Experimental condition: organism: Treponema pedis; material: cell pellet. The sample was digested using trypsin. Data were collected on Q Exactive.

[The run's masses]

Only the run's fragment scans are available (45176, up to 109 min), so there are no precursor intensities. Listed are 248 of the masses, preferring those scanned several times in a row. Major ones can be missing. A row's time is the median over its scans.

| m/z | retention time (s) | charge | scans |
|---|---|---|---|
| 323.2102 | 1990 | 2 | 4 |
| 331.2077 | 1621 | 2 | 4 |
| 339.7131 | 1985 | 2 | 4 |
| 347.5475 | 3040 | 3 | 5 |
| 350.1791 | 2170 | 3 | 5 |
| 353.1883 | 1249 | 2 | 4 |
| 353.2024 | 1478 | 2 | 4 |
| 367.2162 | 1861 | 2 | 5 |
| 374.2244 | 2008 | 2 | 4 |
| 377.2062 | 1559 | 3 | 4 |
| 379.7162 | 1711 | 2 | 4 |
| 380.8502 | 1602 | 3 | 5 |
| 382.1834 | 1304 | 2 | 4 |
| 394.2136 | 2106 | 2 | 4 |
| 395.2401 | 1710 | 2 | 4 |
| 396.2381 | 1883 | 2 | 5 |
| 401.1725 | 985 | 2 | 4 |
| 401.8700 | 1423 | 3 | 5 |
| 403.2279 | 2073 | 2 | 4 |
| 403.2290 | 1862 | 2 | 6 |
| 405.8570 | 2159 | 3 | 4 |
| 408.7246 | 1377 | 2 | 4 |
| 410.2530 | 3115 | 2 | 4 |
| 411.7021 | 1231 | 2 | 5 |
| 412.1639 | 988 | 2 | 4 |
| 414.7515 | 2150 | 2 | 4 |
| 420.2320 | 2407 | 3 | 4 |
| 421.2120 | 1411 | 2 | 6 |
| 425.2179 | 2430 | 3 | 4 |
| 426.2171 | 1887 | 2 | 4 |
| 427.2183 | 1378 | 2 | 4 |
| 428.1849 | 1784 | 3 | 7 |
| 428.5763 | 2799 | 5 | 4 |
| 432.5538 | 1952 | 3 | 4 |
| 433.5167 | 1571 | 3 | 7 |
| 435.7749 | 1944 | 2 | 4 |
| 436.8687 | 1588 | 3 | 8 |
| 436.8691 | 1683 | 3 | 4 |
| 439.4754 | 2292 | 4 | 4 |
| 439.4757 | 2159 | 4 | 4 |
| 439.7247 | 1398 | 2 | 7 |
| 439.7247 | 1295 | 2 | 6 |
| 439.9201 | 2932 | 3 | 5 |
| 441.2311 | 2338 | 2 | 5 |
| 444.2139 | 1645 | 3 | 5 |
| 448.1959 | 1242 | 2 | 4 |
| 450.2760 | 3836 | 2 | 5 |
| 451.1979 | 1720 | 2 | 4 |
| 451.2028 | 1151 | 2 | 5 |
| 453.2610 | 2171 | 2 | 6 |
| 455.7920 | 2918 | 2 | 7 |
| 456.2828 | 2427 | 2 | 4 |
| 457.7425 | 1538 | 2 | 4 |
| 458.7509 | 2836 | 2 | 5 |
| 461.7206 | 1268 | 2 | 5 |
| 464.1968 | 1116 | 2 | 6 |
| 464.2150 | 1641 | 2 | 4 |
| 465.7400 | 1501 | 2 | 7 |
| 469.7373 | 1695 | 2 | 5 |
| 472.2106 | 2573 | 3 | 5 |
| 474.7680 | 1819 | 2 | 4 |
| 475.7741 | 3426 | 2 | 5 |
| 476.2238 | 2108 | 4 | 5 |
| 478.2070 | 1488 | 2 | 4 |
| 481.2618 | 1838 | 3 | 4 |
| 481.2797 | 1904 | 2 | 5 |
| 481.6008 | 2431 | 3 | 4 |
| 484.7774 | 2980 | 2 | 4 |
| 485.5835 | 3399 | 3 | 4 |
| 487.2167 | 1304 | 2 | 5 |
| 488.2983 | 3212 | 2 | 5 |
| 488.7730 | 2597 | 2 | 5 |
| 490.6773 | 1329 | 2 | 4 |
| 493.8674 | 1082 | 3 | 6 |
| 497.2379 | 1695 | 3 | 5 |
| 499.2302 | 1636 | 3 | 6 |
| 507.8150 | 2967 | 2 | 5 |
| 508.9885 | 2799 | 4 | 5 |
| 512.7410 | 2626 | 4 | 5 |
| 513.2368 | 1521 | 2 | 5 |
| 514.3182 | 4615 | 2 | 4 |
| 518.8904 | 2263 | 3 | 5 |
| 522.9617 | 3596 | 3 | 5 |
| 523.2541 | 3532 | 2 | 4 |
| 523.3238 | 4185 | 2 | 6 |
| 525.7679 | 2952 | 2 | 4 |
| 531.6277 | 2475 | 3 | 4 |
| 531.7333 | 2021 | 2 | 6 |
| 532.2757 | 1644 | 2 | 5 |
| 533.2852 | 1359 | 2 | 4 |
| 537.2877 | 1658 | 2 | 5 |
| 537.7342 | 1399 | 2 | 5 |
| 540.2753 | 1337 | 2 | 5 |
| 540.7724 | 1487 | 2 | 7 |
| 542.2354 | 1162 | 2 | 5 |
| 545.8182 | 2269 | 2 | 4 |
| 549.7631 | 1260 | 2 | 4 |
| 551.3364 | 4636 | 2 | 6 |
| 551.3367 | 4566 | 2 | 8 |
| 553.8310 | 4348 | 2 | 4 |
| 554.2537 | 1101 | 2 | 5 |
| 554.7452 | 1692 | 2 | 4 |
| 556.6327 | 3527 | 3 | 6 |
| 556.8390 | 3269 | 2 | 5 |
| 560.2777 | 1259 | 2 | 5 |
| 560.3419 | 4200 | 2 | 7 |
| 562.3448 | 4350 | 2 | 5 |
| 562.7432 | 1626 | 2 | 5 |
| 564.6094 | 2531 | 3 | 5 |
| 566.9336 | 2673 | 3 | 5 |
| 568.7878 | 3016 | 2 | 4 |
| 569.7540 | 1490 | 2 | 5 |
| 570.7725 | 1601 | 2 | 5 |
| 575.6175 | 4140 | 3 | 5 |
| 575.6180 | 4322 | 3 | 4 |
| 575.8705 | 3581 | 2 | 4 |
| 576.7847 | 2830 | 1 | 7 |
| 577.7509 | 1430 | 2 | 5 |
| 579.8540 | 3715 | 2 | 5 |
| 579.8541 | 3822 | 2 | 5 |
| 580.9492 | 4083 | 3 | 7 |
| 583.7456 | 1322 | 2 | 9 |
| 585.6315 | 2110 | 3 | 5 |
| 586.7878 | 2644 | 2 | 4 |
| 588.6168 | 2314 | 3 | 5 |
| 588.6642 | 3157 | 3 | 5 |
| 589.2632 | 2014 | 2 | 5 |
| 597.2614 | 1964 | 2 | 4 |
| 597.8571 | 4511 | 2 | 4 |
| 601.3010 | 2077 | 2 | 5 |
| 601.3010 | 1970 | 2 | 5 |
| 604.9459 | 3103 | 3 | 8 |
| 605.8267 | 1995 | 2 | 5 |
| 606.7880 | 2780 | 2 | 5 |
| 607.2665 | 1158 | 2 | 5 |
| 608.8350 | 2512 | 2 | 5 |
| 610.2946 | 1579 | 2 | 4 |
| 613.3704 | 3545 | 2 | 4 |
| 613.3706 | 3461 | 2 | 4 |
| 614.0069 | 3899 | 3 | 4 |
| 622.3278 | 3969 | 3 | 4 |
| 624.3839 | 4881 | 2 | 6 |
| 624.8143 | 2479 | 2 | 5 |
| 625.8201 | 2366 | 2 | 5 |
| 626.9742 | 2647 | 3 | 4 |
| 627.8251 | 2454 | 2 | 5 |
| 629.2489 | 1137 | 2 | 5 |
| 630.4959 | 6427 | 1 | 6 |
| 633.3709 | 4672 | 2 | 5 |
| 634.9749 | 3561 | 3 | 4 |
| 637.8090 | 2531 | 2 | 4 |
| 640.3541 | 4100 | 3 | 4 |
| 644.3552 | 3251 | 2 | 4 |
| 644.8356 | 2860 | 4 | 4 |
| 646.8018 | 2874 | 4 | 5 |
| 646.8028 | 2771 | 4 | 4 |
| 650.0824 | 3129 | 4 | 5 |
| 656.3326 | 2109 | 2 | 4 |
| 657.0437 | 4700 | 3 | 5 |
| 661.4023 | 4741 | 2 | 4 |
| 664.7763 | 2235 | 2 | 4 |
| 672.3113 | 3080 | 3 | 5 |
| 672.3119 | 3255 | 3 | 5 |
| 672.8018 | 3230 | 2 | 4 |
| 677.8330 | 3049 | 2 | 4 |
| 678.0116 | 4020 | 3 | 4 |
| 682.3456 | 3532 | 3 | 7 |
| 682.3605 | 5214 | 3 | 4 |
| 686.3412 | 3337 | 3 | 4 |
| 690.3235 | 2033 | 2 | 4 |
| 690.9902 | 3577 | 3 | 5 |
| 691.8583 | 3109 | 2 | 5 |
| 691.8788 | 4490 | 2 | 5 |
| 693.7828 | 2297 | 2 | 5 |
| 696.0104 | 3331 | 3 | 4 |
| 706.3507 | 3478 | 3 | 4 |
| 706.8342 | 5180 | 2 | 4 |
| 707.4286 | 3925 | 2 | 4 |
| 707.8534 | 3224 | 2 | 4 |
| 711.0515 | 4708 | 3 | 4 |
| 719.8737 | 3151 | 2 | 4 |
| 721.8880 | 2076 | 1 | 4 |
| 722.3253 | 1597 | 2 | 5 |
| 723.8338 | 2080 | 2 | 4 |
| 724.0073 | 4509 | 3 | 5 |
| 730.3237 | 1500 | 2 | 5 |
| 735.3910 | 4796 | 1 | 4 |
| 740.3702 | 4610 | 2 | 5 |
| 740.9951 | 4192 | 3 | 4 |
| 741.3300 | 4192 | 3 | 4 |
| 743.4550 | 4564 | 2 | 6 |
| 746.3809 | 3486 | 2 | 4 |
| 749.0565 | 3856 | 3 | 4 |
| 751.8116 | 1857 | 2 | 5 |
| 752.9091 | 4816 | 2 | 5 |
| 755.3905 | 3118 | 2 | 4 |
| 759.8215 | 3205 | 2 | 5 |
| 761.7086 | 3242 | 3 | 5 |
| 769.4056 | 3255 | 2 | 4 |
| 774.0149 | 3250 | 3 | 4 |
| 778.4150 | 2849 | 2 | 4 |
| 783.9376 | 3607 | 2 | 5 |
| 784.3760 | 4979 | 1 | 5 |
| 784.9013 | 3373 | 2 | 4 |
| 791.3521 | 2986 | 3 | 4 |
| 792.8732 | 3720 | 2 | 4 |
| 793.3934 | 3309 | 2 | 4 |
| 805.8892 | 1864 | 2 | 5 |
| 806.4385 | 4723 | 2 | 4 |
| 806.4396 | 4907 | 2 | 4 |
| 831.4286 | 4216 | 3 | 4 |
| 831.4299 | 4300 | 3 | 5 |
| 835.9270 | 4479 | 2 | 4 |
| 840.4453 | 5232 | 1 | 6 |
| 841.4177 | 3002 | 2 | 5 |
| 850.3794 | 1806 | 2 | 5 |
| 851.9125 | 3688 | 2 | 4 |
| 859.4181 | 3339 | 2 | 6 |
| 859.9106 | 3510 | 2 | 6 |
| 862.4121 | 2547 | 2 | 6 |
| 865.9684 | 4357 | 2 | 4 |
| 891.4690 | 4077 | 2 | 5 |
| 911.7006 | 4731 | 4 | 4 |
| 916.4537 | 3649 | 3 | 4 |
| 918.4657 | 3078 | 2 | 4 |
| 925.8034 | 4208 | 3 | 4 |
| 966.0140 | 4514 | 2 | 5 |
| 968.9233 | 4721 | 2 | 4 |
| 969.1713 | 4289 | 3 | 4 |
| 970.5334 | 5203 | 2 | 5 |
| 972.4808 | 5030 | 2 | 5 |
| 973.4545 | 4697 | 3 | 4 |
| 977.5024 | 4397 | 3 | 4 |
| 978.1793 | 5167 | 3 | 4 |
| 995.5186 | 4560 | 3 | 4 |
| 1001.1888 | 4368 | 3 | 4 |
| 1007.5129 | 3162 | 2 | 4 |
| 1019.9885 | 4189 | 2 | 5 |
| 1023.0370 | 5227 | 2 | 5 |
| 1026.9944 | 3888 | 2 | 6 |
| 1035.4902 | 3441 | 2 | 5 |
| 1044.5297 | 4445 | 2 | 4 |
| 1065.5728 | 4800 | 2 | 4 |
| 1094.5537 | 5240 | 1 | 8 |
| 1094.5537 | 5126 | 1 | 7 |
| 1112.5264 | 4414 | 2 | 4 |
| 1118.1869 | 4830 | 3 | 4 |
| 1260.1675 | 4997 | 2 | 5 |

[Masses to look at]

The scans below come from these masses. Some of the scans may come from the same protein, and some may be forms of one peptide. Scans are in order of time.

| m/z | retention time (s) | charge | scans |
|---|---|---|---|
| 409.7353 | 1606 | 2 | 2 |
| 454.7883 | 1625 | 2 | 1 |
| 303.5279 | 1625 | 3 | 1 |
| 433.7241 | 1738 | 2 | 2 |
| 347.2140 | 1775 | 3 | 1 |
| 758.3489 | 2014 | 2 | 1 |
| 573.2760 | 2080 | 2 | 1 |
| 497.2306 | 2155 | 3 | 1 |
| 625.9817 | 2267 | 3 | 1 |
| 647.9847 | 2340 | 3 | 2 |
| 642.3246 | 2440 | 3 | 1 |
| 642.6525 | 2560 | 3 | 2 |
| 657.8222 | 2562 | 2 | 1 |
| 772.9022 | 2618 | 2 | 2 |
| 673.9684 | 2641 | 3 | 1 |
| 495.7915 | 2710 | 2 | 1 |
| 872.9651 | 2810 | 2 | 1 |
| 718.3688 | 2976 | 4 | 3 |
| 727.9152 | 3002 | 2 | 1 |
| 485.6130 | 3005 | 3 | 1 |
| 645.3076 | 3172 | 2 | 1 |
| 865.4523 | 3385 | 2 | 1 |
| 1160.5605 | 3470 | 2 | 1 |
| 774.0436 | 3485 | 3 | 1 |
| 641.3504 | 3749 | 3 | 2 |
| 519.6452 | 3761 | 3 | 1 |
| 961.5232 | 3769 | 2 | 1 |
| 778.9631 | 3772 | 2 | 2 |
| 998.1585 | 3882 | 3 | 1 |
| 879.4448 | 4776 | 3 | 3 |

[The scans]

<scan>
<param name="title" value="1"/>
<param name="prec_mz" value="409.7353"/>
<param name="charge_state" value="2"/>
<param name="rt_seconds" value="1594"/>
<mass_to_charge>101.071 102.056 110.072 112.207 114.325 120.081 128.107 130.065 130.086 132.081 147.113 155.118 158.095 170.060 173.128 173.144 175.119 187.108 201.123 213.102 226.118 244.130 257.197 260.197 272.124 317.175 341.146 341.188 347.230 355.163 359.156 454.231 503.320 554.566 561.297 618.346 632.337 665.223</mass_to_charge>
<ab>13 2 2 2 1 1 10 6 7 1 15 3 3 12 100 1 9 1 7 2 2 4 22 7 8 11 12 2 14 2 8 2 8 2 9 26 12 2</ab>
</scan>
Rank 1: TVDGVSLK
Conf.: 0.99
Protein: Glyceraldehyde-3-phosphate dehydrogenase (gap, S5ZNU1, Treponema pedis)
Peaks accounted for:
130.086 → y1-NH3+
147.113 → y1+
173.128 → a2+
187.108 → VS internal
201.123 → b2+
226.118 → GVS-H2O internal
244.130 → GVS internal
260.197 → y2+
272.124 → VDG internal
347.230 → y3+
355.163 → b4-H2O+
359.156 → DGVS internal
454.231 → b5-H2O+
503.320 → y5+
618.346 → y6+

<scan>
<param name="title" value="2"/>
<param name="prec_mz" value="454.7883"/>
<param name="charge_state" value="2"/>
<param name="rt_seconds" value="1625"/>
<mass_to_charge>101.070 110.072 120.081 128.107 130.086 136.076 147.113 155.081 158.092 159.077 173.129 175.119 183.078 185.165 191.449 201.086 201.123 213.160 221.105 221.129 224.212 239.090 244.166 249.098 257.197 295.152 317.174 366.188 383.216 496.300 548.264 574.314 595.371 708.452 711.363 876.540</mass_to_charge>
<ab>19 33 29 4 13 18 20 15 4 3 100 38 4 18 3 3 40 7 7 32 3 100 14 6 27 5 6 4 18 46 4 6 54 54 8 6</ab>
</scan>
Rank 1: TVIVIAHR
Conf.: 0.98
Protein: ABC transporter ATP-binding protein/permease (TPE_2324, S6A1M6, Treponema pedis)
Peaks accounted for:
110.072 → H immonium
158.092 → y1-NH3+
173.129 → a2+
175.119 → y1+
185.165 → VI-CO internal
201.123 → b2+
213.160 → VI internal
295.152 → y2-NH3+
366.188 → y3-NH3+
383.216 → y3+
496.300 → y4+
595.371 → y5+
708.452 → y6+

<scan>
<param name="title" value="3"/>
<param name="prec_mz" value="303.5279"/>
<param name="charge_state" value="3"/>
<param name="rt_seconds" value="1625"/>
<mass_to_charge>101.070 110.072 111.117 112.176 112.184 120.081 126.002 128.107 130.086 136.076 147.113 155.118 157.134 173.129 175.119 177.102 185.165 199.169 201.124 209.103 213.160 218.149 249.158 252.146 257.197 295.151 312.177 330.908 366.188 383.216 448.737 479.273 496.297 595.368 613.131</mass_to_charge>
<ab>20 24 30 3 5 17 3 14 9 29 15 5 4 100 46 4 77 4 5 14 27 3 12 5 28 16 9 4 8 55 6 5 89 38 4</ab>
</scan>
The same neutral mass as scan 2, in a different charge state and at about the same time. Recurring here: that scan's b2+, y1+, y3+, y4+ and y5+.
Rank 1: TVIVIAHR
Conf.: 0.98
Protein: ABC transporter ATP-binding protein/permease (TPE_2324, S6A1M6, Treponema pedis)
Peaks accounted for:
110.072 → H immonium
173.129 → a2+
175.119 → y1+
185.165 → VI-CO internal
201.124 → b2+
209.103 → AH internal
213.160 → VI internal
295.151 → y2-NH3+
312.177 → y2+
366.188 → y3-NH3+
383.216 → y3+
479.273 → y4-NH3+
496.297 → y4+
595.368 → y5+

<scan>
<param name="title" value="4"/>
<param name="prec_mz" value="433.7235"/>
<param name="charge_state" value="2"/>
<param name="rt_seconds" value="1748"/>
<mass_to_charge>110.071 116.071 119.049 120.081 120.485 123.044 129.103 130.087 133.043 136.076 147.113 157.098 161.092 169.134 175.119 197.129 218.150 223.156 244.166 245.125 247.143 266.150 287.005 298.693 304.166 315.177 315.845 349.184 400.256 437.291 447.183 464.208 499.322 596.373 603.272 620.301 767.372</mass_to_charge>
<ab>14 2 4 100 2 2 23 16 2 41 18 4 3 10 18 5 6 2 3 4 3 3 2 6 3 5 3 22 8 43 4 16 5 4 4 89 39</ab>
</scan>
Rank 1: VFGVDSSR
Conf.: 0.99
Protein: Arsenite methyltransferase (TPE_0353, S6A7X6, Treponema pedis)
Peaks accounted for:
120.081 → F immonium
129.103 → GV-CO internal
157.098 → GV internal
175.119 → y1+
245.125 → y2-NH3+
247.143 → b2+
304.166 → b3+
349.184 → y3+
447.183 → y4-NH3+
464.208 → y4+
603.272 → y6-NH3+
620.301 → y6+
767.372 → y7+

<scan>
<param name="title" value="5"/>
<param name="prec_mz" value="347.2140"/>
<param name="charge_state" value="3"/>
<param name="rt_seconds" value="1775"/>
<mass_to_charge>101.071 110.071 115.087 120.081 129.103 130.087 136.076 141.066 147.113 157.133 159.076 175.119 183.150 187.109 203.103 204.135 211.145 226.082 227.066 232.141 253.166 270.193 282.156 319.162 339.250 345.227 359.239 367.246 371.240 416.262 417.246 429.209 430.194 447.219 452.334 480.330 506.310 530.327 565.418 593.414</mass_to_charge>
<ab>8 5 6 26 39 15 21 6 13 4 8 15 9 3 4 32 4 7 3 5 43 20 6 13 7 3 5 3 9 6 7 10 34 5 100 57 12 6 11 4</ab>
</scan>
Rank 1: IRPLLQDGK
Conf.: 0.99
Protein: Ribosome-binding ATPase YchF (ychF, S6A8B7, Treponema pedis)
Peaks accounted for:
101.071 → Q immonium
129.103 → y1-H2O+
130.087 → y1-NH3+
147.113 → y1+
175.119 → b3-H2O++
183.150 → PL-CO internal
187.109 → y2-NH3+
204.135 → y2+
211.145 → PL internal
253.166 → b2-NH3+
270.193 → b2+
319.162 → y3+
339.250 → a3+
367.246 → b3+
429.209 → y4-H2O+
430.194 → y4-NH3+
447.219 → y4+
452.334 → a4+
480.330 → b4+
565.418 → a5+
593.414 → b5+

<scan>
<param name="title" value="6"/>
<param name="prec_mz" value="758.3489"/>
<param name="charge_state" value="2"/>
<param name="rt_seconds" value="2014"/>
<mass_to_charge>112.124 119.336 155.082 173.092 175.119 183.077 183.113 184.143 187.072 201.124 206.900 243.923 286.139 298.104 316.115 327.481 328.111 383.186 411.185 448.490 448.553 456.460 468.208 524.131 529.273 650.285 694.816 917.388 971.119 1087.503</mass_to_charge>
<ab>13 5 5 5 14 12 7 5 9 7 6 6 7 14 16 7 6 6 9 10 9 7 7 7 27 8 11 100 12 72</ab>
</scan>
Rank 1: EADLGLGC[Carbamidomethyl]GNPQER
Conf.: 0.90
Protein: Arsenite methyltransferase (TPE_0353, S6A7X6, Treponema pedis)
Peaks accounted for:
173.092 → a2+
175.119 → y1+
183.077 → b2-H2O+
187.072 → AD internal
286.139 → DLG internal
298.104 → b3-H2O+
316.115 → b3+
411.185 → b4-H2O+
468.208 → b5-H2O+
529.273 → y4+
917.388 → y8+
1087.503 → y10+

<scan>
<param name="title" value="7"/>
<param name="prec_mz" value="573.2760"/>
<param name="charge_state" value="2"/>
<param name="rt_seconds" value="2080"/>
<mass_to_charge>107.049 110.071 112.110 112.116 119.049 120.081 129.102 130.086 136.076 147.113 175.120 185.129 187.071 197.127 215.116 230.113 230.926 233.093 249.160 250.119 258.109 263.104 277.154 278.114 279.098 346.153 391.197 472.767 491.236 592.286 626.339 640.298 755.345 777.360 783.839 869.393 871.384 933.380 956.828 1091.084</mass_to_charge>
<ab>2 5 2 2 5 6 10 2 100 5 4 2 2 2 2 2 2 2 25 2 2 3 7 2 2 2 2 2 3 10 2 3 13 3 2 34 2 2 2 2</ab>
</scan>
Rank 1: YLNYTQMGR
Conf.: 0.99
Protein: ABC transporter ATP-binding protein/permease (TPE_2324, S6A1M6, Treponema pedis)
Peaks accounted for:
136.076 → Y immonium
175.120 → y1+
215.116 → y2-NH3+
230.113 → TQ internal
249.160 → a2+
250.119 → NY-CO internal
277.154 → b2+
278.114 → NY internal
346.153 → y3-NH3+
391.197 → b3+
491.236 → y4+
592.286 → y5+
755.345 → y6+
869.393 → y7+

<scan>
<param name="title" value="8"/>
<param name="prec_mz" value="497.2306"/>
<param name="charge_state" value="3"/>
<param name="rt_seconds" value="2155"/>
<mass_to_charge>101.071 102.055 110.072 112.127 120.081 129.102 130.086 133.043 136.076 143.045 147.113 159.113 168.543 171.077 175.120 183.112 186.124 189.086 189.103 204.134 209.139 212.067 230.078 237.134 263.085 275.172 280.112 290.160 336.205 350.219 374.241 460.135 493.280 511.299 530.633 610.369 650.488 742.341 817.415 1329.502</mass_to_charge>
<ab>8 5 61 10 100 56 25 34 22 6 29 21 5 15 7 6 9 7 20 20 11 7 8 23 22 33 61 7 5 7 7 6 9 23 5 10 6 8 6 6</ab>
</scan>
Rank 1: C[Carbamidomethyl]FDNDDIVHVAGK
Conf.: 0.99
Protein: Ribosome-binding ATPase YchF (ychF, S6A8B7, Treponema pedis)
Peaks accounted for:
110.072 → H immonium
120.081 → F immonium
129.102 → y1-H2O+
130.086 → y1-NH3+
133.043 → a1+
147.113 → y1+
186.124 → y2-H2O+
204.134 → y2+
209.139 → VH-CO internal
230.078 → DN internal
237.134 → VH internal
275.172 → y3+
280.112 → a2+
336.205 → VHV internal
350.219 → IVH internal
374.241 → y4+
460.135 → DNDD internal
511.299 → y5+
610.369 → y6+

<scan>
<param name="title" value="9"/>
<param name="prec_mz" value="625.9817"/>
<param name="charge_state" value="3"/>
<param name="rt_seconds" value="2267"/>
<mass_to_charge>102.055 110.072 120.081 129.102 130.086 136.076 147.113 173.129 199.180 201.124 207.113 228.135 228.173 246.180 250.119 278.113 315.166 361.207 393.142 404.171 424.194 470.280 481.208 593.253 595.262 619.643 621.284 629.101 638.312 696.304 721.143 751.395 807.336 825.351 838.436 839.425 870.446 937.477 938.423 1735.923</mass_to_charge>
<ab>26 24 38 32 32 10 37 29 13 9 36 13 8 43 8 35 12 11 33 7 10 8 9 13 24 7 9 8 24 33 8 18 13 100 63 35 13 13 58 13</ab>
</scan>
Rank 1: no confident match

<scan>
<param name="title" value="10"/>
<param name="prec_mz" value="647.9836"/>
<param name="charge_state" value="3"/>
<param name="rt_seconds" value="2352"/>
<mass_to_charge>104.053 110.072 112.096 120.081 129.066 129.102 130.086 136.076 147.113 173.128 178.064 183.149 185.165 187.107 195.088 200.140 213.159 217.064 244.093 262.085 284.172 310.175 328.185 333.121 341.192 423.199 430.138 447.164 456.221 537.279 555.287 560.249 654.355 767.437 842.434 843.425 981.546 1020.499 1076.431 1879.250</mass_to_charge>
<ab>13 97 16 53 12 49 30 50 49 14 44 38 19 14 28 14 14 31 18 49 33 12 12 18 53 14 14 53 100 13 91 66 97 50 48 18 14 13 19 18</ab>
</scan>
Rank 1: M[Oxidation]NANIGTDGADVLVVN[Deamidated]GHK
Conf.: 0.99
Protein: Glyceraldehyde-3-phosphate dehydrogenase (gap, S5ZNU1, Treponema pedis)
Peaks accounted for:
104.053 → M immonium
110.072 → H immonium
129.066 → GA internal
129.102 → y1-H2O+
130.086 → y1-NH3+
147.113 → y1+
185.165 → VL-CO internal
195.088 → GH internal
213.159 → VL internal
244.093 → DGA internal
262.085 → b2+
284.172 → y2+
328.185 → DVL internal
333.121 → b3+
341.192 → y3+
430.138 → b4-NH3+
447.164 → b4+
456.221 → y4+
537.279 → y16+++
555.287 → y5+
560.249 → b5+
654.355 → y6+
767.437 → y7+
1076.431 → b11+

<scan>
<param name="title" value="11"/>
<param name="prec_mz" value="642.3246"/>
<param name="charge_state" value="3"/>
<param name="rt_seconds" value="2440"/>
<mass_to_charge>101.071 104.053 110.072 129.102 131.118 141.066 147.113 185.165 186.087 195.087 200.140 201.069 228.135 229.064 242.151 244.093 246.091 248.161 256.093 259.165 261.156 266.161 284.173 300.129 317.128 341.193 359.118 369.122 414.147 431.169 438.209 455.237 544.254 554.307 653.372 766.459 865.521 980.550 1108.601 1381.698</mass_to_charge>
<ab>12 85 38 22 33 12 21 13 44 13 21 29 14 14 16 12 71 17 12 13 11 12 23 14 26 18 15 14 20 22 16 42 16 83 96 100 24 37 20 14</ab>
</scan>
Against scan 10, the neutral mass is about 16.98 Da lighter. The peaks in common include that scan's y1+, y2+ and y3+.
Rank 1: MNANIGTDGADVLVVNGHK
Conf.: 0.99
Protein: Glyceraldehyde-3-phosphate dehydrogenase (gap, S5ZNU1, Treponema pedis)
Peaks accounted for:
104.053 → M immonium
110.072 → H immonium
129.102 → y1-H2O+
147.113 → y1+
186.087 → NA internal
195.087 → GH internal
200.140 → NI-CO internal
228.135 → NI internal
229.064 → b2-NH3+
244.093 → DGA internal
246.091 → b2+
266.161 → y2-H2O+
284.173 → y2+
300.129 → NAN internal
317.128 → b3+
341.193 → y3+
359.118 → DGAD internal
414.147 → b4-NH3+
431.169 → b4+
438.209 → y4-NH3+
455.237 → y4+
544.254 → b5+
554.307 → y5+
653.372 → y6+
766.459 → y7+
865.521 → y8+
980.550 → y9+
1108.601 → y11+
1381.698 → y14+

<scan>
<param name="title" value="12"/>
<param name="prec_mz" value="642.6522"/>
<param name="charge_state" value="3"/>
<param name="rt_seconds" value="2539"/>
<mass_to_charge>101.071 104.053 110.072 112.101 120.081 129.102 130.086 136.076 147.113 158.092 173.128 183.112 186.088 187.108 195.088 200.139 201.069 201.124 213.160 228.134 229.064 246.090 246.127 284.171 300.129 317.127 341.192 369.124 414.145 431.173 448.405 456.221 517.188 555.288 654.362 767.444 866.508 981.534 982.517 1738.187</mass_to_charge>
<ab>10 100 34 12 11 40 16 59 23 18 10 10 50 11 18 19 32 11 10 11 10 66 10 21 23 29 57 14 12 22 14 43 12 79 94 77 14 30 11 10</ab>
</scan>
Against scan 11, the neutral mass is about 0.98 Da heavier. Shared peaks include scan 11's b2+, b3+, b4+, y1+, y2+ and y3+. Moved by the same mass: that scan's y4+ to 456.221, y5+ to 555.288, y6+ to 654.362, y7+ to 767.444, y8+ to 866.508.
Rank 1: MNANIGTDGADVLVVN[Deamidated]GHK
Conf.: 0.99
Protein: Glyceraldehyde-3-phosphate dehydrogenase (gap, S5ZNU1, Treponema pedis)
Peaks accounted for:
104.053 → M immonium
110.072 → H immonium
129.102 → y1-H2O+
130.086 → y1-NH3+
147.113 → y1+
158.092 → NA-CO internal
186.088 → NA internal
195.088 → GH internal
200.139 → NI-CO internal
213.160 → VL internal
228.134 → NI internal
229.064 → b2-NH3+
246.090 → b2+
284.171 → y2+
300.129 → NAN internal
317.127 → b3+
341.192 → y3+
414.145 → b4-NH3+
431.173 → b4+
456.221 → y4+
555.288 → y5+
654.362 → y6+
767.444 → y7+
866.508 → y8+
981.534 → y9+

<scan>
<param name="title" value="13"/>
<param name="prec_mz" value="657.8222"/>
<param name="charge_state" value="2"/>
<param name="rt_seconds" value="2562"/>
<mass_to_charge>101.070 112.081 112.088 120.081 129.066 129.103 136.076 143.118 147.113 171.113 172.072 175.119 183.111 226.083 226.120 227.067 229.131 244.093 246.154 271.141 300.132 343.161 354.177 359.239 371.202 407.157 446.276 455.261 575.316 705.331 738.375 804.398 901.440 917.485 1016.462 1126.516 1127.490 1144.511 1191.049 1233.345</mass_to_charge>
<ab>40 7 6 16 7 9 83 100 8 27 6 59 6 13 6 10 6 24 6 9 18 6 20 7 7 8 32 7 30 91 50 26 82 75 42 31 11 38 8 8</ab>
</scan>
Rank 1: AVQDYYESLAR
Conf.: 0.99
Protein: Arsenite methyltransferase (TPE_0353, S6A7X6, Treponema pedis)
Peaks accounted for:
101.070 → Q immonium
112.088 → R-NH3 immonium
136.076 → Y immonium
143.118 → a2+
171.113 → b2+
175.119 → y1+
229.131 → y2-NH3+
244.093 → QD internal
246.154 → y2+
343.161 → VQD internal
359.239 → y3+
407.157 → QDY internal
446.276 → y4+
575.316 → y5+
738.375 → y6+
901.440 → y7+
1016.462 → y8+
1126.516 → y9-H2O+
1127.490 → y9-NH3+
1144.511 → y9+
Probable co-eluting peptide: GANGVIVPGGFGDR, 2+, precursor 658.34. Ions: b2+ 129.066, b4+ 300.132, y7+ 705.331, y8+ 804.398, y9+ 917.485

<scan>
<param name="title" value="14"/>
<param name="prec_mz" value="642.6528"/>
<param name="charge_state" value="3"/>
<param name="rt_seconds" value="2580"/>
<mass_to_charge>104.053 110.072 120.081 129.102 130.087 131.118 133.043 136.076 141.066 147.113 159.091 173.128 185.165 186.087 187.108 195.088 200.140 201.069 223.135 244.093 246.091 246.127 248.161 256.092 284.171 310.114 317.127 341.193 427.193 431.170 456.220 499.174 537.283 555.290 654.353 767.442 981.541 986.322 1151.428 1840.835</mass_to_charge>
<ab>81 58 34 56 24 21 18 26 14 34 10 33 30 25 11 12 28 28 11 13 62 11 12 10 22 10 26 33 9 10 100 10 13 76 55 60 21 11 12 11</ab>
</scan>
Same precursor as scan 12. The peaks in common include that scan's y1+, y2+, y3+, y4+, y5+, y6+, y7+ and y9+.
Rank 1: MNANIGTDGADVLVVN[Deamidated]GHK
Conf.: 0.99
Protein: Glyceraldehyde-3-phosphate dehydrogenase (gap, S5ZNU1, Treponema pedis)
Peaks accounted for:
104.053 → M immonium
110.072 → H immonium
129.102 → y1-H2O+
130.087 → y1-NH3+
147.113 → y1+
186.087 → NA internal
195.088 → GH internal
244.093 → DGA internal
246.091 → b2+
284.171 → y2+
310.114 → N[Deamidated]GH internal
317.127 → b3+
341.193 → y3+
431.170 → b4+
456.220 → y4+
555.290 → y5+
654.353 → y6+
767.442 → y7+
981.541 → y9+

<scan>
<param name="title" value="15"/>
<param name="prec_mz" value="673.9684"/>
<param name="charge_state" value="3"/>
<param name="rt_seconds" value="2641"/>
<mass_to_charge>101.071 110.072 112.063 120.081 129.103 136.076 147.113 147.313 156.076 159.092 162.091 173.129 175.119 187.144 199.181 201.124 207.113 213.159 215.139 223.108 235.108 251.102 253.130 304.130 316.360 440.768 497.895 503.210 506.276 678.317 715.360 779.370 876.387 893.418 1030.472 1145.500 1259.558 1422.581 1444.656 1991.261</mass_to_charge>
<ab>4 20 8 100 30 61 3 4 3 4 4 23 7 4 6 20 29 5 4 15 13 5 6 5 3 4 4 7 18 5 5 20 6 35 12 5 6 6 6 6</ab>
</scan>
Rank 1: LSFSYYDNHNTGDMISR
Conf.: 0.99
Protein: ABC transporter ATP-binding protein/permease (TPE_2324, S6A1M6, Treponema pedis)
Peaks accounted for:
110.072 → H immonium
120.081 → F immonium
136.076 → Y immonium
173.129 → a2+
175.119 → y1+
201.124 → b2+
207.113 → SF-CO internal
223.108 → SY-CO internal
235.108 → SF internal
251.102 → SY internal
506.276 → y4+
678.317 → y6+
779.370 → y7+
876.387 → b7+
893.418 → y8+
1030.472 → y9+
1259.558 → y11+
1422.581 → y12+

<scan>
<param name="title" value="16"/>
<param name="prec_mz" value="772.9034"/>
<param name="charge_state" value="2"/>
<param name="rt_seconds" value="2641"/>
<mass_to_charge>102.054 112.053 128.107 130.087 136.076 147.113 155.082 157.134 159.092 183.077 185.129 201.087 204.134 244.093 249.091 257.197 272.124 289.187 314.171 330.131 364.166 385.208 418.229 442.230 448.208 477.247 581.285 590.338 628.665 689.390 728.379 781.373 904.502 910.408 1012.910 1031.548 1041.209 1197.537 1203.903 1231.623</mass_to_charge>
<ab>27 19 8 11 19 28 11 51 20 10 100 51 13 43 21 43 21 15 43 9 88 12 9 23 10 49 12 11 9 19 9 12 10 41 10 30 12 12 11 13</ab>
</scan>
Rank 1: IAEAEGADVVIIC[Carbamidomethyl]GK
Conf.: 0.99
Protein: Ribosome-binding ATPase YchF (ychF, S6A8B7, Treponema pedis)
Peaks accounted for:
102.054 → E immonium
130.087 → y1-NH3+
147.113 → y1+
157.134 → a2+
183.077 → AE-H2O internal
185.129 → b2+
201.087 → AE internal
204.134 → y2+
244.093 → GAD internal
272.124 → AEA internal
314.171 → b3+
330.131 → EAE internal
364.166 → y3+
385.208 → b4+
477.247 → y4+
590.338 → y5+
1031.548 → y10+
1231.623 → y12+

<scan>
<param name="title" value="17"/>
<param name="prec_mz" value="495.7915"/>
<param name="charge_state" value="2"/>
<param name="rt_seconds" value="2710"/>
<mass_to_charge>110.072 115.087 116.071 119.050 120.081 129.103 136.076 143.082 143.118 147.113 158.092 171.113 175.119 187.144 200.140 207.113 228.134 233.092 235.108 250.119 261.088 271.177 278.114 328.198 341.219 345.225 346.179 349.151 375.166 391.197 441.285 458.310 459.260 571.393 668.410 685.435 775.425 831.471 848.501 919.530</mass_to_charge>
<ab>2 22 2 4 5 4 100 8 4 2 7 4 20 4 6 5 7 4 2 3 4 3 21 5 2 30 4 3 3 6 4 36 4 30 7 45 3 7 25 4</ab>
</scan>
Rank 1: AAYNLIGLR
Conf.: 0.99
Protein: Ribosome-binding ATPase YchF (ychF, S6A8B7, Treponema pedis)
Peaks accounted for:
115.087 → a2+
136.076 → Y immonium
143.082 → b2+
143.118 → IG-CO internal
158.092 → y1-NH3+
171.113 → IG internal
175.119 → y1+
200.140 → NL-CO internal
207.113 → AY-CO internal
228.134 → NL internal
235.108 → AY internal
250.119 → YN-CO internal
271.177 → y2-NH3+
278.114 → YN internal
328.198 → y3-NH3+
341.219 → NLI internal
345.225 → y3+
349.151 → AYN internal
391.197 → YNL internal
441.285 → y4-NH3+
458.310 → y4+
571.393 → y5+
668.410 → y6-NH3+
685.435 → y6+
831.471 → y7-NH3+
848.501 → y7+
919.530 → y8+

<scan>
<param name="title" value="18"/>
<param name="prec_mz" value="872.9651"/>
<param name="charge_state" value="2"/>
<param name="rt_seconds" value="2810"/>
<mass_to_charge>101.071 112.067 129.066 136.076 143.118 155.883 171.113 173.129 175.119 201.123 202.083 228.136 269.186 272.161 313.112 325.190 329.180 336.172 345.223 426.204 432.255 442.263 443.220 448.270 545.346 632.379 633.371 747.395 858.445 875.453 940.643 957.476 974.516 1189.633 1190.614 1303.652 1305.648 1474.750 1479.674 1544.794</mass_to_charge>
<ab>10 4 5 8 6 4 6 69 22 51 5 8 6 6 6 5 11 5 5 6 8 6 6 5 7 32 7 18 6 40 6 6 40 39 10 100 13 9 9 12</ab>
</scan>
Rank 1: TVAGINSQVQDSLSGIR
Conf.: 0.99
Protein: ABC transporter ATP-binding protein/permease (TPE_2324, S6A1M6, Treponema pedis)
Peaks accounted for:
101.071 → Q immonium
129.066 → AG internal
143.118 → VA-CO internal
171.113 → VA internal
173.129 → a2+
175.119 → y1+
201.123 → b2+
202.083 → NS internal
272.161 → b3+
329.180 → b4+
345.223 → y3+
432.255 → y4+
442.263 → b5+
443.220 → INSQ internal
632.379 → y6+
747.395 → y7+
875.453 → y8+
974.516 → y9+
1303.652 → y12+
1544.794 → y15+

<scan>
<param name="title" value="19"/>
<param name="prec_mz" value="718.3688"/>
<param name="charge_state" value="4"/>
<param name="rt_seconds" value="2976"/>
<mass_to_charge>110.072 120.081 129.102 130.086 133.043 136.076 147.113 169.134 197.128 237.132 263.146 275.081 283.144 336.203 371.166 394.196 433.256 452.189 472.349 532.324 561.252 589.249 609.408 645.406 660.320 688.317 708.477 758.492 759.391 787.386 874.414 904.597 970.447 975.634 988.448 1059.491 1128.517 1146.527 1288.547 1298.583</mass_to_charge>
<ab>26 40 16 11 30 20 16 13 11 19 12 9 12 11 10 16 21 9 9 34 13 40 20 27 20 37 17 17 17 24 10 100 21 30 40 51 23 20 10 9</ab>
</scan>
Rank 1: ANEHHVVSNASC[Carbamidomethyl]TTNC[Carbamidomethyl]LAPVVHVLLK
Conf.: 0.99
Protein: Glyceraldehyde-3-phosphate dehydrogenase (gap, S5ZNU1, Treponema pedis)
Peaks accounted for:
110.072 → H immonium
129.102 → y1-H2O+
130.086 → y1-NH3+
133.043 → C(cam) immonium
147.113 → y1+
169.134 → PV-CO internal
197.128 → PV internal
237.132 → HV internal
275.081 → NC[Carbamidomethyl] internal
336.203 → HVV internal
394.196 → b7++
433.256 → PVVH internal
452.189 → b4+
472.349 → y4+
532.324 → PVVHV internal
561.252 → a5+
589.249 → b5+
609.408 → y5+
645.406 → PVVHVL internal
660.320 → a6+
688.317 → b6+
708.477 → y6+
759.391 → a7+
787.386 → b7+
874.414 → b8+
904.597 → y8+
970.447 → b9-H2O+
975.634 → y9+
1059.491 → b10+
1128.517 → b11-H2O+
1146.527 → b11+
1288.547 → b12-H2O+

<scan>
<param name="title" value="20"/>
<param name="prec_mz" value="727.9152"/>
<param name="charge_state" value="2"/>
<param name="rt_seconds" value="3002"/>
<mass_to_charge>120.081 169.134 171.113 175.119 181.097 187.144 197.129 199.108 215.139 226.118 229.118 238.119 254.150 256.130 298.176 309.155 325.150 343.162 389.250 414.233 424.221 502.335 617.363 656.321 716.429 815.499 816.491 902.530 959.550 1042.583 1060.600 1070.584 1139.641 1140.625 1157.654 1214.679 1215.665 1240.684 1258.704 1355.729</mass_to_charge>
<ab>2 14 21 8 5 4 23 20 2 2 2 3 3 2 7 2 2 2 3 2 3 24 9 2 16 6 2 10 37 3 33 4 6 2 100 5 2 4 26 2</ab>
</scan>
Rank 1: VPTPTGSVVDLTIR
Conf.: 0.99
Protein: Glyceraldehyde-3-phosphate dehydrogenase (gap, S5ZNU1, Treponema pedis)
Peaks accounted for:
169.134 → a2+
171.113 → PT-CO internal
175.119 → y1+
181.097 → PT-H2O internal
187.144 → LT-CO internal
197.129 → b2+
199.108 → PT internal
215.139 → LT internal
229.118 → DL internal
238.119 → PTG-H2O internal
256.130 → PTG internal
298.176 → b3+
343.162 → PTGS internal
389.250 → y3+
502.335 → y4+
617.363 → y5+
716.429 → y6+
815.499 → y7+
902.530 → y8+
959.550 → y9+
1042.583 → y10-H2O+
1060.600 → y10+
1139.641 → y11-H2O+
1140.625 → y11-NH3+
1157.654 → y11+
1240.684 → y12-H2O+
1258.704 → y12+

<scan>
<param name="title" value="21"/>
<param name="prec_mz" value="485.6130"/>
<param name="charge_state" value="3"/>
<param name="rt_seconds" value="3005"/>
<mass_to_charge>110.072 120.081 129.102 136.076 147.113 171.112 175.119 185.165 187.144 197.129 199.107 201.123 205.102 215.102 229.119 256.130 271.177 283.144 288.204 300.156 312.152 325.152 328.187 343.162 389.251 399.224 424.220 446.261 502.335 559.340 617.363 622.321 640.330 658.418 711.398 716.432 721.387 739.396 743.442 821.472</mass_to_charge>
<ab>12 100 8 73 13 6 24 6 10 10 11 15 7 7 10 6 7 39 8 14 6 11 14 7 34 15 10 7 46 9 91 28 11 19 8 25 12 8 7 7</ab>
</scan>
Same neutral mass as scan 20, in a different charge state and at about the same time. Recurring here: scan 20's b2+, y1+, y3+, y4+, y5+ and y6+.
Rank 1: VPTPTGSVVDLTIR
Conf.: 0.99
Protein: Glyceraldehyde-3-phosphate dehydrogenase (gap, S5ZNU1, Treponema pedis)
Peaks accounted for:
171.112 → PT-CO internal
175.119 → y1+
197.129 → b2+
199.107 → PT internal
201.123 → DL-CO internal
215.102 → VD internal
229.119 → DL internal
256.130 → PTG internal
271.177 → y2-NH3+
288.204 → y2+
300.156 → TPT internal
328.187 → VDL internal
343.162 → PTGS internal
389.251 → y3+
502.335 → y4+
617.363 → y5+
622.321 → b7-H2O+
640.330 → b7+
716.432 → y6+
721.387 → b8-H2O+
739.396 → b8+

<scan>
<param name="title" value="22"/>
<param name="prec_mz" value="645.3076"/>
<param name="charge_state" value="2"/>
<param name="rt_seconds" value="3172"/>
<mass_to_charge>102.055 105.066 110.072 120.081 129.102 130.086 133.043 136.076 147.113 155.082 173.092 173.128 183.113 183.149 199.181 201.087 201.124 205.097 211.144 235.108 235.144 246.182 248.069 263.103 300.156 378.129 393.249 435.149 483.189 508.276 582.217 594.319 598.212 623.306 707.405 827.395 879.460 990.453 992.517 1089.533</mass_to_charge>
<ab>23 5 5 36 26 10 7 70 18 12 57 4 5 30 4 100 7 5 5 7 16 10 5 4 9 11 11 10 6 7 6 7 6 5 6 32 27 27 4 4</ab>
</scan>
Rank 1: AEVYGFDDFVK
Conf.: 0.99
Protein: Ribosome-binding ATPase YchF (ychF, S6A8B7, Treponema pedis)
Peaks accounted for:
102.055 → E immonium
120.081 → F immonium
129.102 → y1-H2O+
130.086 → y1-NH3+
136.076 → Y immonium
147.113 → y1+
173.092 → a2+
201.087 → b2+
205.097 → GF internal
235.108 → FD-CO internal
246.182 → y2+
263.103 → FD internal
300.156 → b3+
378.129 → FDD internal
393.249 → y3+
435.149 → GFDD internal
483.189 → YGFD internal
508.276 → y4+
623.306 → y5+
827.395 → y7+
990.453 → y8+
1089.533 → y9+

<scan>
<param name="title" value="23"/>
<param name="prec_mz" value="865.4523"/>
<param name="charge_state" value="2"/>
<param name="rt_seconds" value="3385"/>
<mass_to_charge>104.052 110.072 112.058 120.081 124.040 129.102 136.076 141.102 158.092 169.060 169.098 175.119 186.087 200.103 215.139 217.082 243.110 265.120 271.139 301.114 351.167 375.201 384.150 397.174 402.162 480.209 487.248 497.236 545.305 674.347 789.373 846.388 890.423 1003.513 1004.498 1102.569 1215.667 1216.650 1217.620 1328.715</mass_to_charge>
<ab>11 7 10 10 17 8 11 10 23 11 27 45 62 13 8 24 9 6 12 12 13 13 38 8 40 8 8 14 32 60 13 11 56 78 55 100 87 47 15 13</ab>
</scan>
Rank 1: NADTILVITDEGIAER
Conf.: 0.99
Protein: ABC transporter ATP-binding protein/permease (TPE_2324, S6A1M6, Treponema pedis)
Peaks accounted for:
158.092 → a2+
169.060 → b2-NH3+
175.119 → y1+
186.087 → b2+
215.139 → TI internal
217.082 → DT internal
301.114 → b3+
375.201 → y3+
384.150 → b4-H2O+
402.162 → b4+
497.236 → b5-H2O+
545.305 → y5+
674.347 → y6+
789.373 → y7+
890.423 → y8+
1003.513 → y9+
1102.569 → y10+
1215.667 → y11+

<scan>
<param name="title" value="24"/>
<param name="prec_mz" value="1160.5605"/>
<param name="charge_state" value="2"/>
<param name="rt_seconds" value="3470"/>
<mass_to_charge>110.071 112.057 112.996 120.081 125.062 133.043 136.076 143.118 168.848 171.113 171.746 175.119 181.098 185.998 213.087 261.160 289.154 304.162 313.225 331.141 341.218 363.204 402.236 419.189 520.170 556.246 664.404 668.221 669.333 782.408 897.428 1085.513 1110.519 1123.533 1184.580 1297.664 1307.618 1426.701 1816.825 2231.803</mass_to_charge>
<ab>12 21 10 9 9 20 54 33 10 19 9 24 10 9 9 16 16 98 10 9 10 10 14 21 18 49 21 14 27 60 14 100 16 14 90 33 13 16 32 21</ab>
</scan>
Rank 1: GILGYC[Carbamidomethyl]TEEIVSTDIIHDER
Conf.: 0.99
Protein: Glyceraldehyde-3-phosphate dehydrogenase (gap, S5ZNU1, Treponema pedis)
Peaks accounted for:
110.071 → H immonium
133.043 → C(cam) immonium
136.076 → Y immonium
143.118 → a2+
171.113 → b2+
175.119 → y1+
304.162 → y2+
341.218 → b4+
419.189 → y3+
520.170 → C[Carbamidomethyl]TEE internal
556.246 → y4+
669.333 → y5+
782.408 → y6+
897.428 → y7+
1085.513 → y9+
1123.533 → y19-NH3++
1184.580 → y10+
1297.664 → y11+
1426.701 → y12+
1816.825 → y15+

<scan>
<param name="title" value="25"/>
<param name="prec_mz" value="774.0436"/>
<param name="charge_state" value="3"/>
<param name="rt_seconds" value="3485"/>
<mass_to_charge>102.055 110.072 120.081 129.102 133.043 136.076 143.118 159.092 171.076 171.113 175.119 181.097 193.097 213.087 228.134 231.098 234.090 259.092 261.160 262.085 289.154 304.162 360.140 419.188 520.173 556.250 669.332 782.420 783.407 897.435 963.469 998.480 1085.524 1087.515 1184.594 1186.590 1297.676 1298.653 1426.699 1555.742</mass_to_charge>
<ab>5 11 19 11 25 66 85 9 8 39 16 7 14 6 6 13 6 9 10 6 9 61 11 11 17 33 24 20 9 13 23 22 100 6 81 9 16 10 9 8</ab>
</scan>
Same neutral mass as scan 24, at another charge and at about the same time. The peaks in common include that scan's y3+, y4+, y5+, y6+, y7+, y9+, y10+ and y11+.
Rank 1: GILGYC[Carbamidomethyl]TEEIVSTDIIHDER
Conf.: 0.99
Protein: Glyceraldehyde-3-phosphate dehydrogenase (gap, S5ZNU1, Treponema pedis)
Peaks accounted for:
102.055 → E immonium
110.072 → H immonium
133.043 → C(cam) immonium
136.076 → Y immonium
143.118 → a2+
171.113 → b2+
175.119 → y1+
213.087 → TE-H2O internal
231.098 → TE internal
234.090 → C[Carbamidomethyl]T-CO internal
259.092 → EE internal
262.085 → C[Carbamidomethyl]T internal
304.162 → y2+
360.140 → TEE internal
419.188 → y3+
520.173 → C[Carbamidomethyl]TEE internal
556.250 → y4+
669.332 → y5+
782.420 → y6+
897.435 → y7+
998.480 → y8+
1085.524 → y9+
1184.594 → y10+
1297.676 → y11+

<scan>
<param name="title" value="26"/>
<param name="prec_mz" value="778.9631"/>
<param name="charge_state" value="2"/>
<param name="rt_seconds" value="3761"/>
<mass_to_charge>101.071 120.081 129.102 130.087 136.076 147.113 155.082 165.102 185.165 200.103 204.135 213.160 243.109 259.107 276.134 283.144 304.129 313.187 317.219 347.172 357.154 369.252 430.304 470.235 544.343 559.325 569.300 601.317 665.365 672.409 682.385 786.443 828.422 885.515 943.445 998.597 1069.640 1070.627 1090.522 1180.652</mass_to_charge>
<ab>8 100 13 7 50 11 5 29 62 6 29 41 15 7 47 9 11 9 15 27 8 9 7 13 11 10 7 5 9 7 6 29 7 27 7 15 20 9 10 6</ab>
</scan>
Rank 1: LVFQALVNQNLLGK
Conf.: 0.99
Protein: Glyceraldehyde-3-phosphate dehydrogenase (gap, S5ZNU1, Treponema pedis)
Peaks accounted for:
101.071 → Q immonium
120.081 → F immonium
129.102 → y1-H2O+
130.087 → y1-NH3+
147.113 → y1+
185.165 → a2+
200.103 → QA internal
204.135 → y2+
213.160 → b2+
243.109 → NQ internal
276.134 → FQ internal
313.187 → QAL internal
317.219 → y3+
347.172 → FQA internal
357.154 → NQN internal
430.304 → y4+
470.235 → NQNL internal
544.343 → y5+
559.325 → b5+
672.409 → b6+
786.443 → y7+
885.515 → b8+
998.597 → y9+
1069.640 → y10+

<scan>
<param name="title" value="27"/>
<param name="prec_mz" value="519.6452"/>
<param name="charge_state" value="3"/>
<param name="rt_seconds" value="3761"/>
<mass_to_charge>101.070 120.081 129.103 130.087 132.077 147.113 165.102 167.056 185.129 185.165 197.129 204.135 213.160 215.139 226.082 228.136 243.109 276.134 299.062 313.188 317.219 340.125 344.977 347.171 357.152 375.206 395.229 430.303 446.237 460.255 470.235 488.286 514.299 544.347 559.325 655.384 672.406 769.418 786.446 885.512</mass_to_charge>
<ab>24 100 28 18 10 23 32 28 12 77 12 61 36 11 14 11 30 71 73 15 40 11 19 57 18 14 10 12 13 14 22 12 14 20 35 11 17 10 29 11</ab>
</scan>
Same neutral mass as scan 26, at another charge and at about the same time. Recurring here: that scan's b6+, b8+, y1+, y2+, y3+, y4+, y5+ and y7+.
Rank 1: LVFQALVNQNLLGK
Conf.: 0.99
Protein: Glyceraldehyde-3-phosphate dehydrogenase (gap, S5ZNU1, Treponema pedis)
Peaks accounted for:
101.070 → Q immonium
120.081 → F immonium
129.103 → y1-H2O+
130.087 → y1-NH3+
147.113 → y1+
185.129 → AL internal
185.165 → a2+
204.135 → y2+
213.160 → b2+
228.136 → NL internal
243.109 → NQ internal
276.134 → FQ internal
313.188 → QAL internal
317.219 → y3+
347.171 → FQA internal
357.152 → NQN internal
375.206 → VFQ internal
430.303 → y4+
446.237 → VFQA internal
460.255 → FQAL internal
470.235 → NQNL internal
488.286 → b4+
544.347 → y5+
559.325 → b5+
655.384 → b6-NH3+
672.406 → b6+
769.418 → y7-NH3+
786.446 → y7+
885.512 → b8+

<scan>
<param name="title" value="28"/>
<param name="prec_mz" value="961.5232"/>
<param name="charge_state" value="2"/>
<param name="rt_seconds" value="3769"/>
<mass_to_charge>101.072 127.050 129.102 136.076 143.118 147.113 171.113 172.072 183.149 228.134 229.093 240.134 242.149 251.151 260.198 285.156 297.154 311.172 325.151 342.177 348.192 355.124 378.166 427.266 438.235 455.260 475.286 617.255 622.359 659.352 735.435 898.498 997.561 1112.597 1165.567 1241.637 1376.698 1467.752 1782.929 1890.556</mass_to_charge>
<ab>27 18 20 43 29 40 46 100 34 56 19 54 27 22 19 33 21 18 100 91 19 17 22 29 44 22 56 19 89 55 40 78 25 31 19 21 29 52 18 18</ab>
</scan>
Rank 1: GNIGIVQQDVYLFGGTIK
Conf.: 0.99
Protein: ABC transporter ATP-binding protein/permease (TPE_2324, S6A1M6, Treponema pedis)
Peaks accounted for:
101.072 → Q immonium
129.102 → y1-H2O+
136.076 → Y immonium
143.118 → IG-CO internal
147.113 → y1+
171.113 → IG internal
172.072 → b2+
228.134 → NI internal
260.198 → y2+
285.156 → b3+
325.151 → b4-NH3+
342.177 → b4+
378.166 → DVY internal
427.266 → a5+
438.235 → b5-NH3+
455.260 → b5+
475.286 → y5+
622.359 → y6+
735.435 → y7+
898.498 → y8+
997.561 → y9+
1112.597 → y10+

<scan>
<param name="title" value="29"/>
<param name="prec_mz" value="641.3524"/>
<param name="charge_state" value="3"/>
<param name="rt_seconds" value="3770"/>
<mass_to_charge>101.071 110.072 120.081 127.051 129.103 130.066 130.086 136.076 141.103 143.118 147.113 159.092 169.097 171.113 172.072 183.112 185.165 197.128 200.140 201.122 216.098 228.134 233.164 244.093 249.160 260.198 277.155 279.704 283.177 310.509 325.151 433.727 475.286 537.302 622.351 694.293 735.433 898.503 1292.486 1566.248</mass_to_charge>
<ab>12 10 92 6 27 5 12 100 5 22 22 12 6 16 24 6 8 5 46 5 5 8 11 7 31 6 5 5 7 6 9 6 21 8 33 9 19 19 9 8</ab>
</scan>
Same neutral mass as scan 28, at another charge and at about the same time. Shared peaks include scan 28's b2+, y1+, y2+, y5+, y6+, y7+ and y8+.
Rank 1: GNIGIVQQDVYLFGGTIK
Conf.: 0.90
Protein: ABC transporter ATP-binding protein/permease (TPE_2324, S6A1M6, Treponema pedis)
Peaks accounted for:
101.071 → Q immonium
120.081 → F immonium
129.103 → y1-H2O+
130.086 → y1-NH3+
136.076 → Y immonium
143.118 → IG-CO internal
147.113 → y1+
171.113 → IG internal
172.072 → b2+
200.140 → NI-CO internal
201.122 → y4-NH3++
216.098 → GGT internal
228.134 → NI internal
244.093 → QD internal
249.160 → YL-CO internal
260.198 → y2+
277.155 → YL internal
325.151 → b4-NH3+
475.286 → y5+
537.302 → b6-NH3+
622.351 → y6+
735.433 → y7+
898.503 → y8+

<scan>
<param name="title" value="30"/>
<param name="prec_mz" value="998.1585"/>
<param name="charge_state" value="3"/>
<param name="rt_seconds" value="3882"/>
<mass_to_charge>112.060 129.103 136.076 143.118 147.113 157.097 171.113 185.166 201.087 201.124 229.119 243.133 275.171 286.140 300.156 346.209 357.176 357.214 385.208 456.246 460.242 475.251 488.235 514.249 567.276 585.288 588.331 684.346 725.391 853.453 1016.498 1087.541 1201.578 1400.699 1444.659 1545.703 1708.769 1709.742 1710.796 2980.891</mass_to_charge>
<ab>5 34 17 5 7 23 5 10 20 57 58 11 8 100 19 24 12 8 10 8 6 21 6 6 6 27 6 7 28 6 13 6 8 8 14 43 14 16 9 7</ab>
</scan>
Rank 1: DLGVEAVIESTGIYTNENAYQHIEAGAK
Conf.: 0.99
Protein: Glyceraldehyde-3-phosphate dehydrogenase (gap, S5ZNU1, Treponema pedis)
Peaks accounted for:
129.103 → y1-H2O+
136.076 → Y immonium
143.118 → LG-CO internal
147.113 → y1+
157.097 → GV internal
171.113 → LG internal
201.087 → EA internal
201.124 → a2+
229.119 → b2+
243.133 → IE internal
275.171 → y3+
286.140 → b3+
300.156 → VEA internal
346.209 → y4+
357.176 → GVEA internal
357.214 → a4+
385.208 → b4+
475.251 → y5+
514.249 → b5+
567.276 → b6-H2O+
585.288 → b6+
588.331 → y6+
684.346 → b7+
725.391 → y7+
853.453 → y8+
1016.498 → y9+
1087.541 → y10+
1201.578 → y11+
1444.659 → y13+
1545.703 → y14+
1708.769 → y15+

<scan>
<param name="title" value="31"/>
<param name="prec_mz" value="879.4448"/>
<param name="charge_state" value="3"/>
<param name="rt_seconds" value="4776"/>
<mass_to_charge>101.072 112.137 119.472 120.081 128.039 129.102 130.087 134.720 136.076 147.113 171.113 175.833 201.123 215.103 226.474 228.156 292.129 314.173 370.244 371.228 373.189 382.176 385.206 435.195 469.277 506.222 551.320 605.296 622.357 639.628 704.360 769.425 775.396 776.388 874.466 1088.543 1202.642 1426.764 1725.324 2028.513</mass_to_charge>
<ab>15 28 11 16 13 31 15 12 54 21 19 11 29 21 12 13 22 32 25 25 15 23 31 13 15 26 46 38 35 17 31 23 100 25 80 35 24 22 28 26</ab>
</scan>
Rank 1: DKFDVVAVVDLSTDAEYFAYQLK
Conf.: 0.90
Protein: Glyceraldehyde-3-phosphate dehydrogenase (gap, S5ZNU1, Treponema pedis)
Peaks accounted for:
101.072 → Q immonium
120.081 → F immonium
129.102 → y1-H2O+
130.087 → y1-NH3+
136.076 → Y immonium
147.113 → y1+
171.113 → VA internal
201.123 → LS internal
215.103 → DV internal
292.129 → YQ internal
314.173 → DVV internal
370.244 → y3-H2O+
371.228 → y3-NH3+
373.189 → b3-H2O+
382.176 → YFA internal
385.206 → DVVA internal
506.222 → b4+
551.320 → y4+
605.296 → b5+
622.357 → y5+
704.360 → b6+
769.425 → y6+
775.396 → b7+
874.466 → b8+
1088.543 → b10+

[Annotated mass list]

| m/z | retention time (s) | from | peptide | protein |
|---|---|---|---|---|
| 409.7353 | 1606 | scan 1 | TVDGVSLK | gap |
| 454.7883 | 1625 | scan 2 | TVIVIAHR | ABC transporter ATP-binding protein/permease (S6A1M6) |
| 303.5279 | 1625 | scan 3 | TVIVIAHR | ABC transporter ATP-binding protein/permease (S6A1M6) |
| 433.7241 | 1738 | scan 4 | VFGVDSSR | Arsenite methyltransferase (S6A7X6) |
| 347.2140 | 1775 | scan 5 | IRPLLQDGK | ychF |
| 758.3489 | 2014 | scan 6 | EADLGLGC[Carbamidomethyl]GNPQER | Arsenite methyltransferase (S6A7X6) |
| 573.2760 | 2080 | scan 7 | YLNYTQMGR | ABC transporter ATP-binding protein/permease (S6A1M6) |
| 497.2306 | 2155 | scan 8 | C[Carbamidomethyl]FDNDDIVHVAGK | ychF |
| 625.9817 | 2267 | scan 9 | unknown | - |
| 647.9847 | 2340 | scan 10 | M[Oxidation]NANIGTDGADVLVVN[Deamidated]GHK | gap |
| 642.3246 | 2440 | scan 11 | MNANIGTDGADVLVVNGHK | gap |
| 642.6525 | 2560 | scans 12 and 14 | MNANIGTDGADVLVVN[Deamidated]GHK | gap |
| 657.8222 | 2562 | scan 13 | AVQDYYESLAR | Arsenite methyltransferase (S6A7X6) |
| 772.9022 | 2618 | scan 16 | IAEAEGADVVIIC[Carbamidomethyl]GK | ychF |
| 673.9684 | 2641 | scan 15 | LSFSYYDNHNTGDMISR | ABC transporter ATP-binding protein/permease (S6A1M6) |
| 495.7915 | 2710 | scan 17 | AAYNLIGLR | ychF |
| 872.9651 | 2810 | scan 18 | TVAGINSQVQDSLSGIR | ABC transporter ATP-binding protein/permease (S6A1M6) |
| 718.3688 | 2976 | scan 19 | ANEHHVVSNASC[Carbamidomethyl]TTNC[Carbamidomethyl]LAPVVHVLLK | gap |
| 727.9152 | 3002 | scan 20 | VPTPTGSVVDLTIR | gap |
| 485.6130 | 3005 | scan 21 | VPTPTGSVVDLTIR | gap |
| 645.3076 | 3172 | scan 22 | AEVYGFDDFVK | ychF |
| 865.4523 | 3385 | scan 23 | NADTILVITDEGIAER | ABC transporter ATP-binding protein/permease (S6A1M6) |
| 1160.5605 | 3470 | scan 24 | GILGYC[Carbamidomethyl]TEEIVSTDIIHDER | gap |
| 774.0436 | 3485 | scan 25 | GILGYC[Carbamidomethyl]TEEIVSTDIIHDER | gap |
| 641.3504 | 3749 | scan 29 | GNIGIVQQDVYLFGGTIK | ABC transporter ATP-binding protein/permease (S6A1M6) |
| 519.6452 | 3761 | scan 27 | LVFQALVNQNLLGK | gap |
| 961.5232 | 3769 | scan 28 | GNIGIVQQDVYLFGGTIK | ABC transporter ATP-binding protein/permease (S6A1M6) |
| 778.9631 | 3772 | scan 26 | LVFQALVNQNLLGK | gap |
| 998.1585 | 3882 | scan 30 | DLGVEAVIESTGIYTNENAYQHIEAGAK | gap |
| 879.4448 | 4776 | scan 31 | DKFDVVAVVDLSTDAEYFAYQLK | gap |

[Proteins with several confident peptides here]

- Scans 1, 10, 11, 12, 14, 19, 20, 21, 24, 25, 26, 27, 30 and 31: 8 peptides of Glyceraldehyde-3-phosphate dehydrogenase (gap, S5ZNU1, Treponema pedis). These scans cover residues 34-70, 78-96, 114-141, 172-197, 219-226, 267-280 and 304-323 of its 369 residues.
- Scans 2, 3, 7, 15, 18, 23, 28 and 29: 6 peptides of ABC transporter ATP-binding protein/permease (TPE_2324, S6A1M6, Treponema pedis). These scans cover residues 113-129, 201-217, 244-252, 420-437, 533-540 and 546-561 of its 583 residues.
- Scans 4, 6 and 13: 3 peptides of Arsenite methyltransferase (TPE_0353, S6A7X6, Treponema pedis). These scans cover residues 25-35, 64-77 and 110-117 of its 208 residues.
- Scans 5, 8, 16, 17 and 22: 5 peptides of Ribosome-binding ATPase YchF (ychF, S6A8B7, Treponema pedis). These scans cover residues 106-118, 171-179, 229-243, 277-285 and 324-334 of its 368 residues.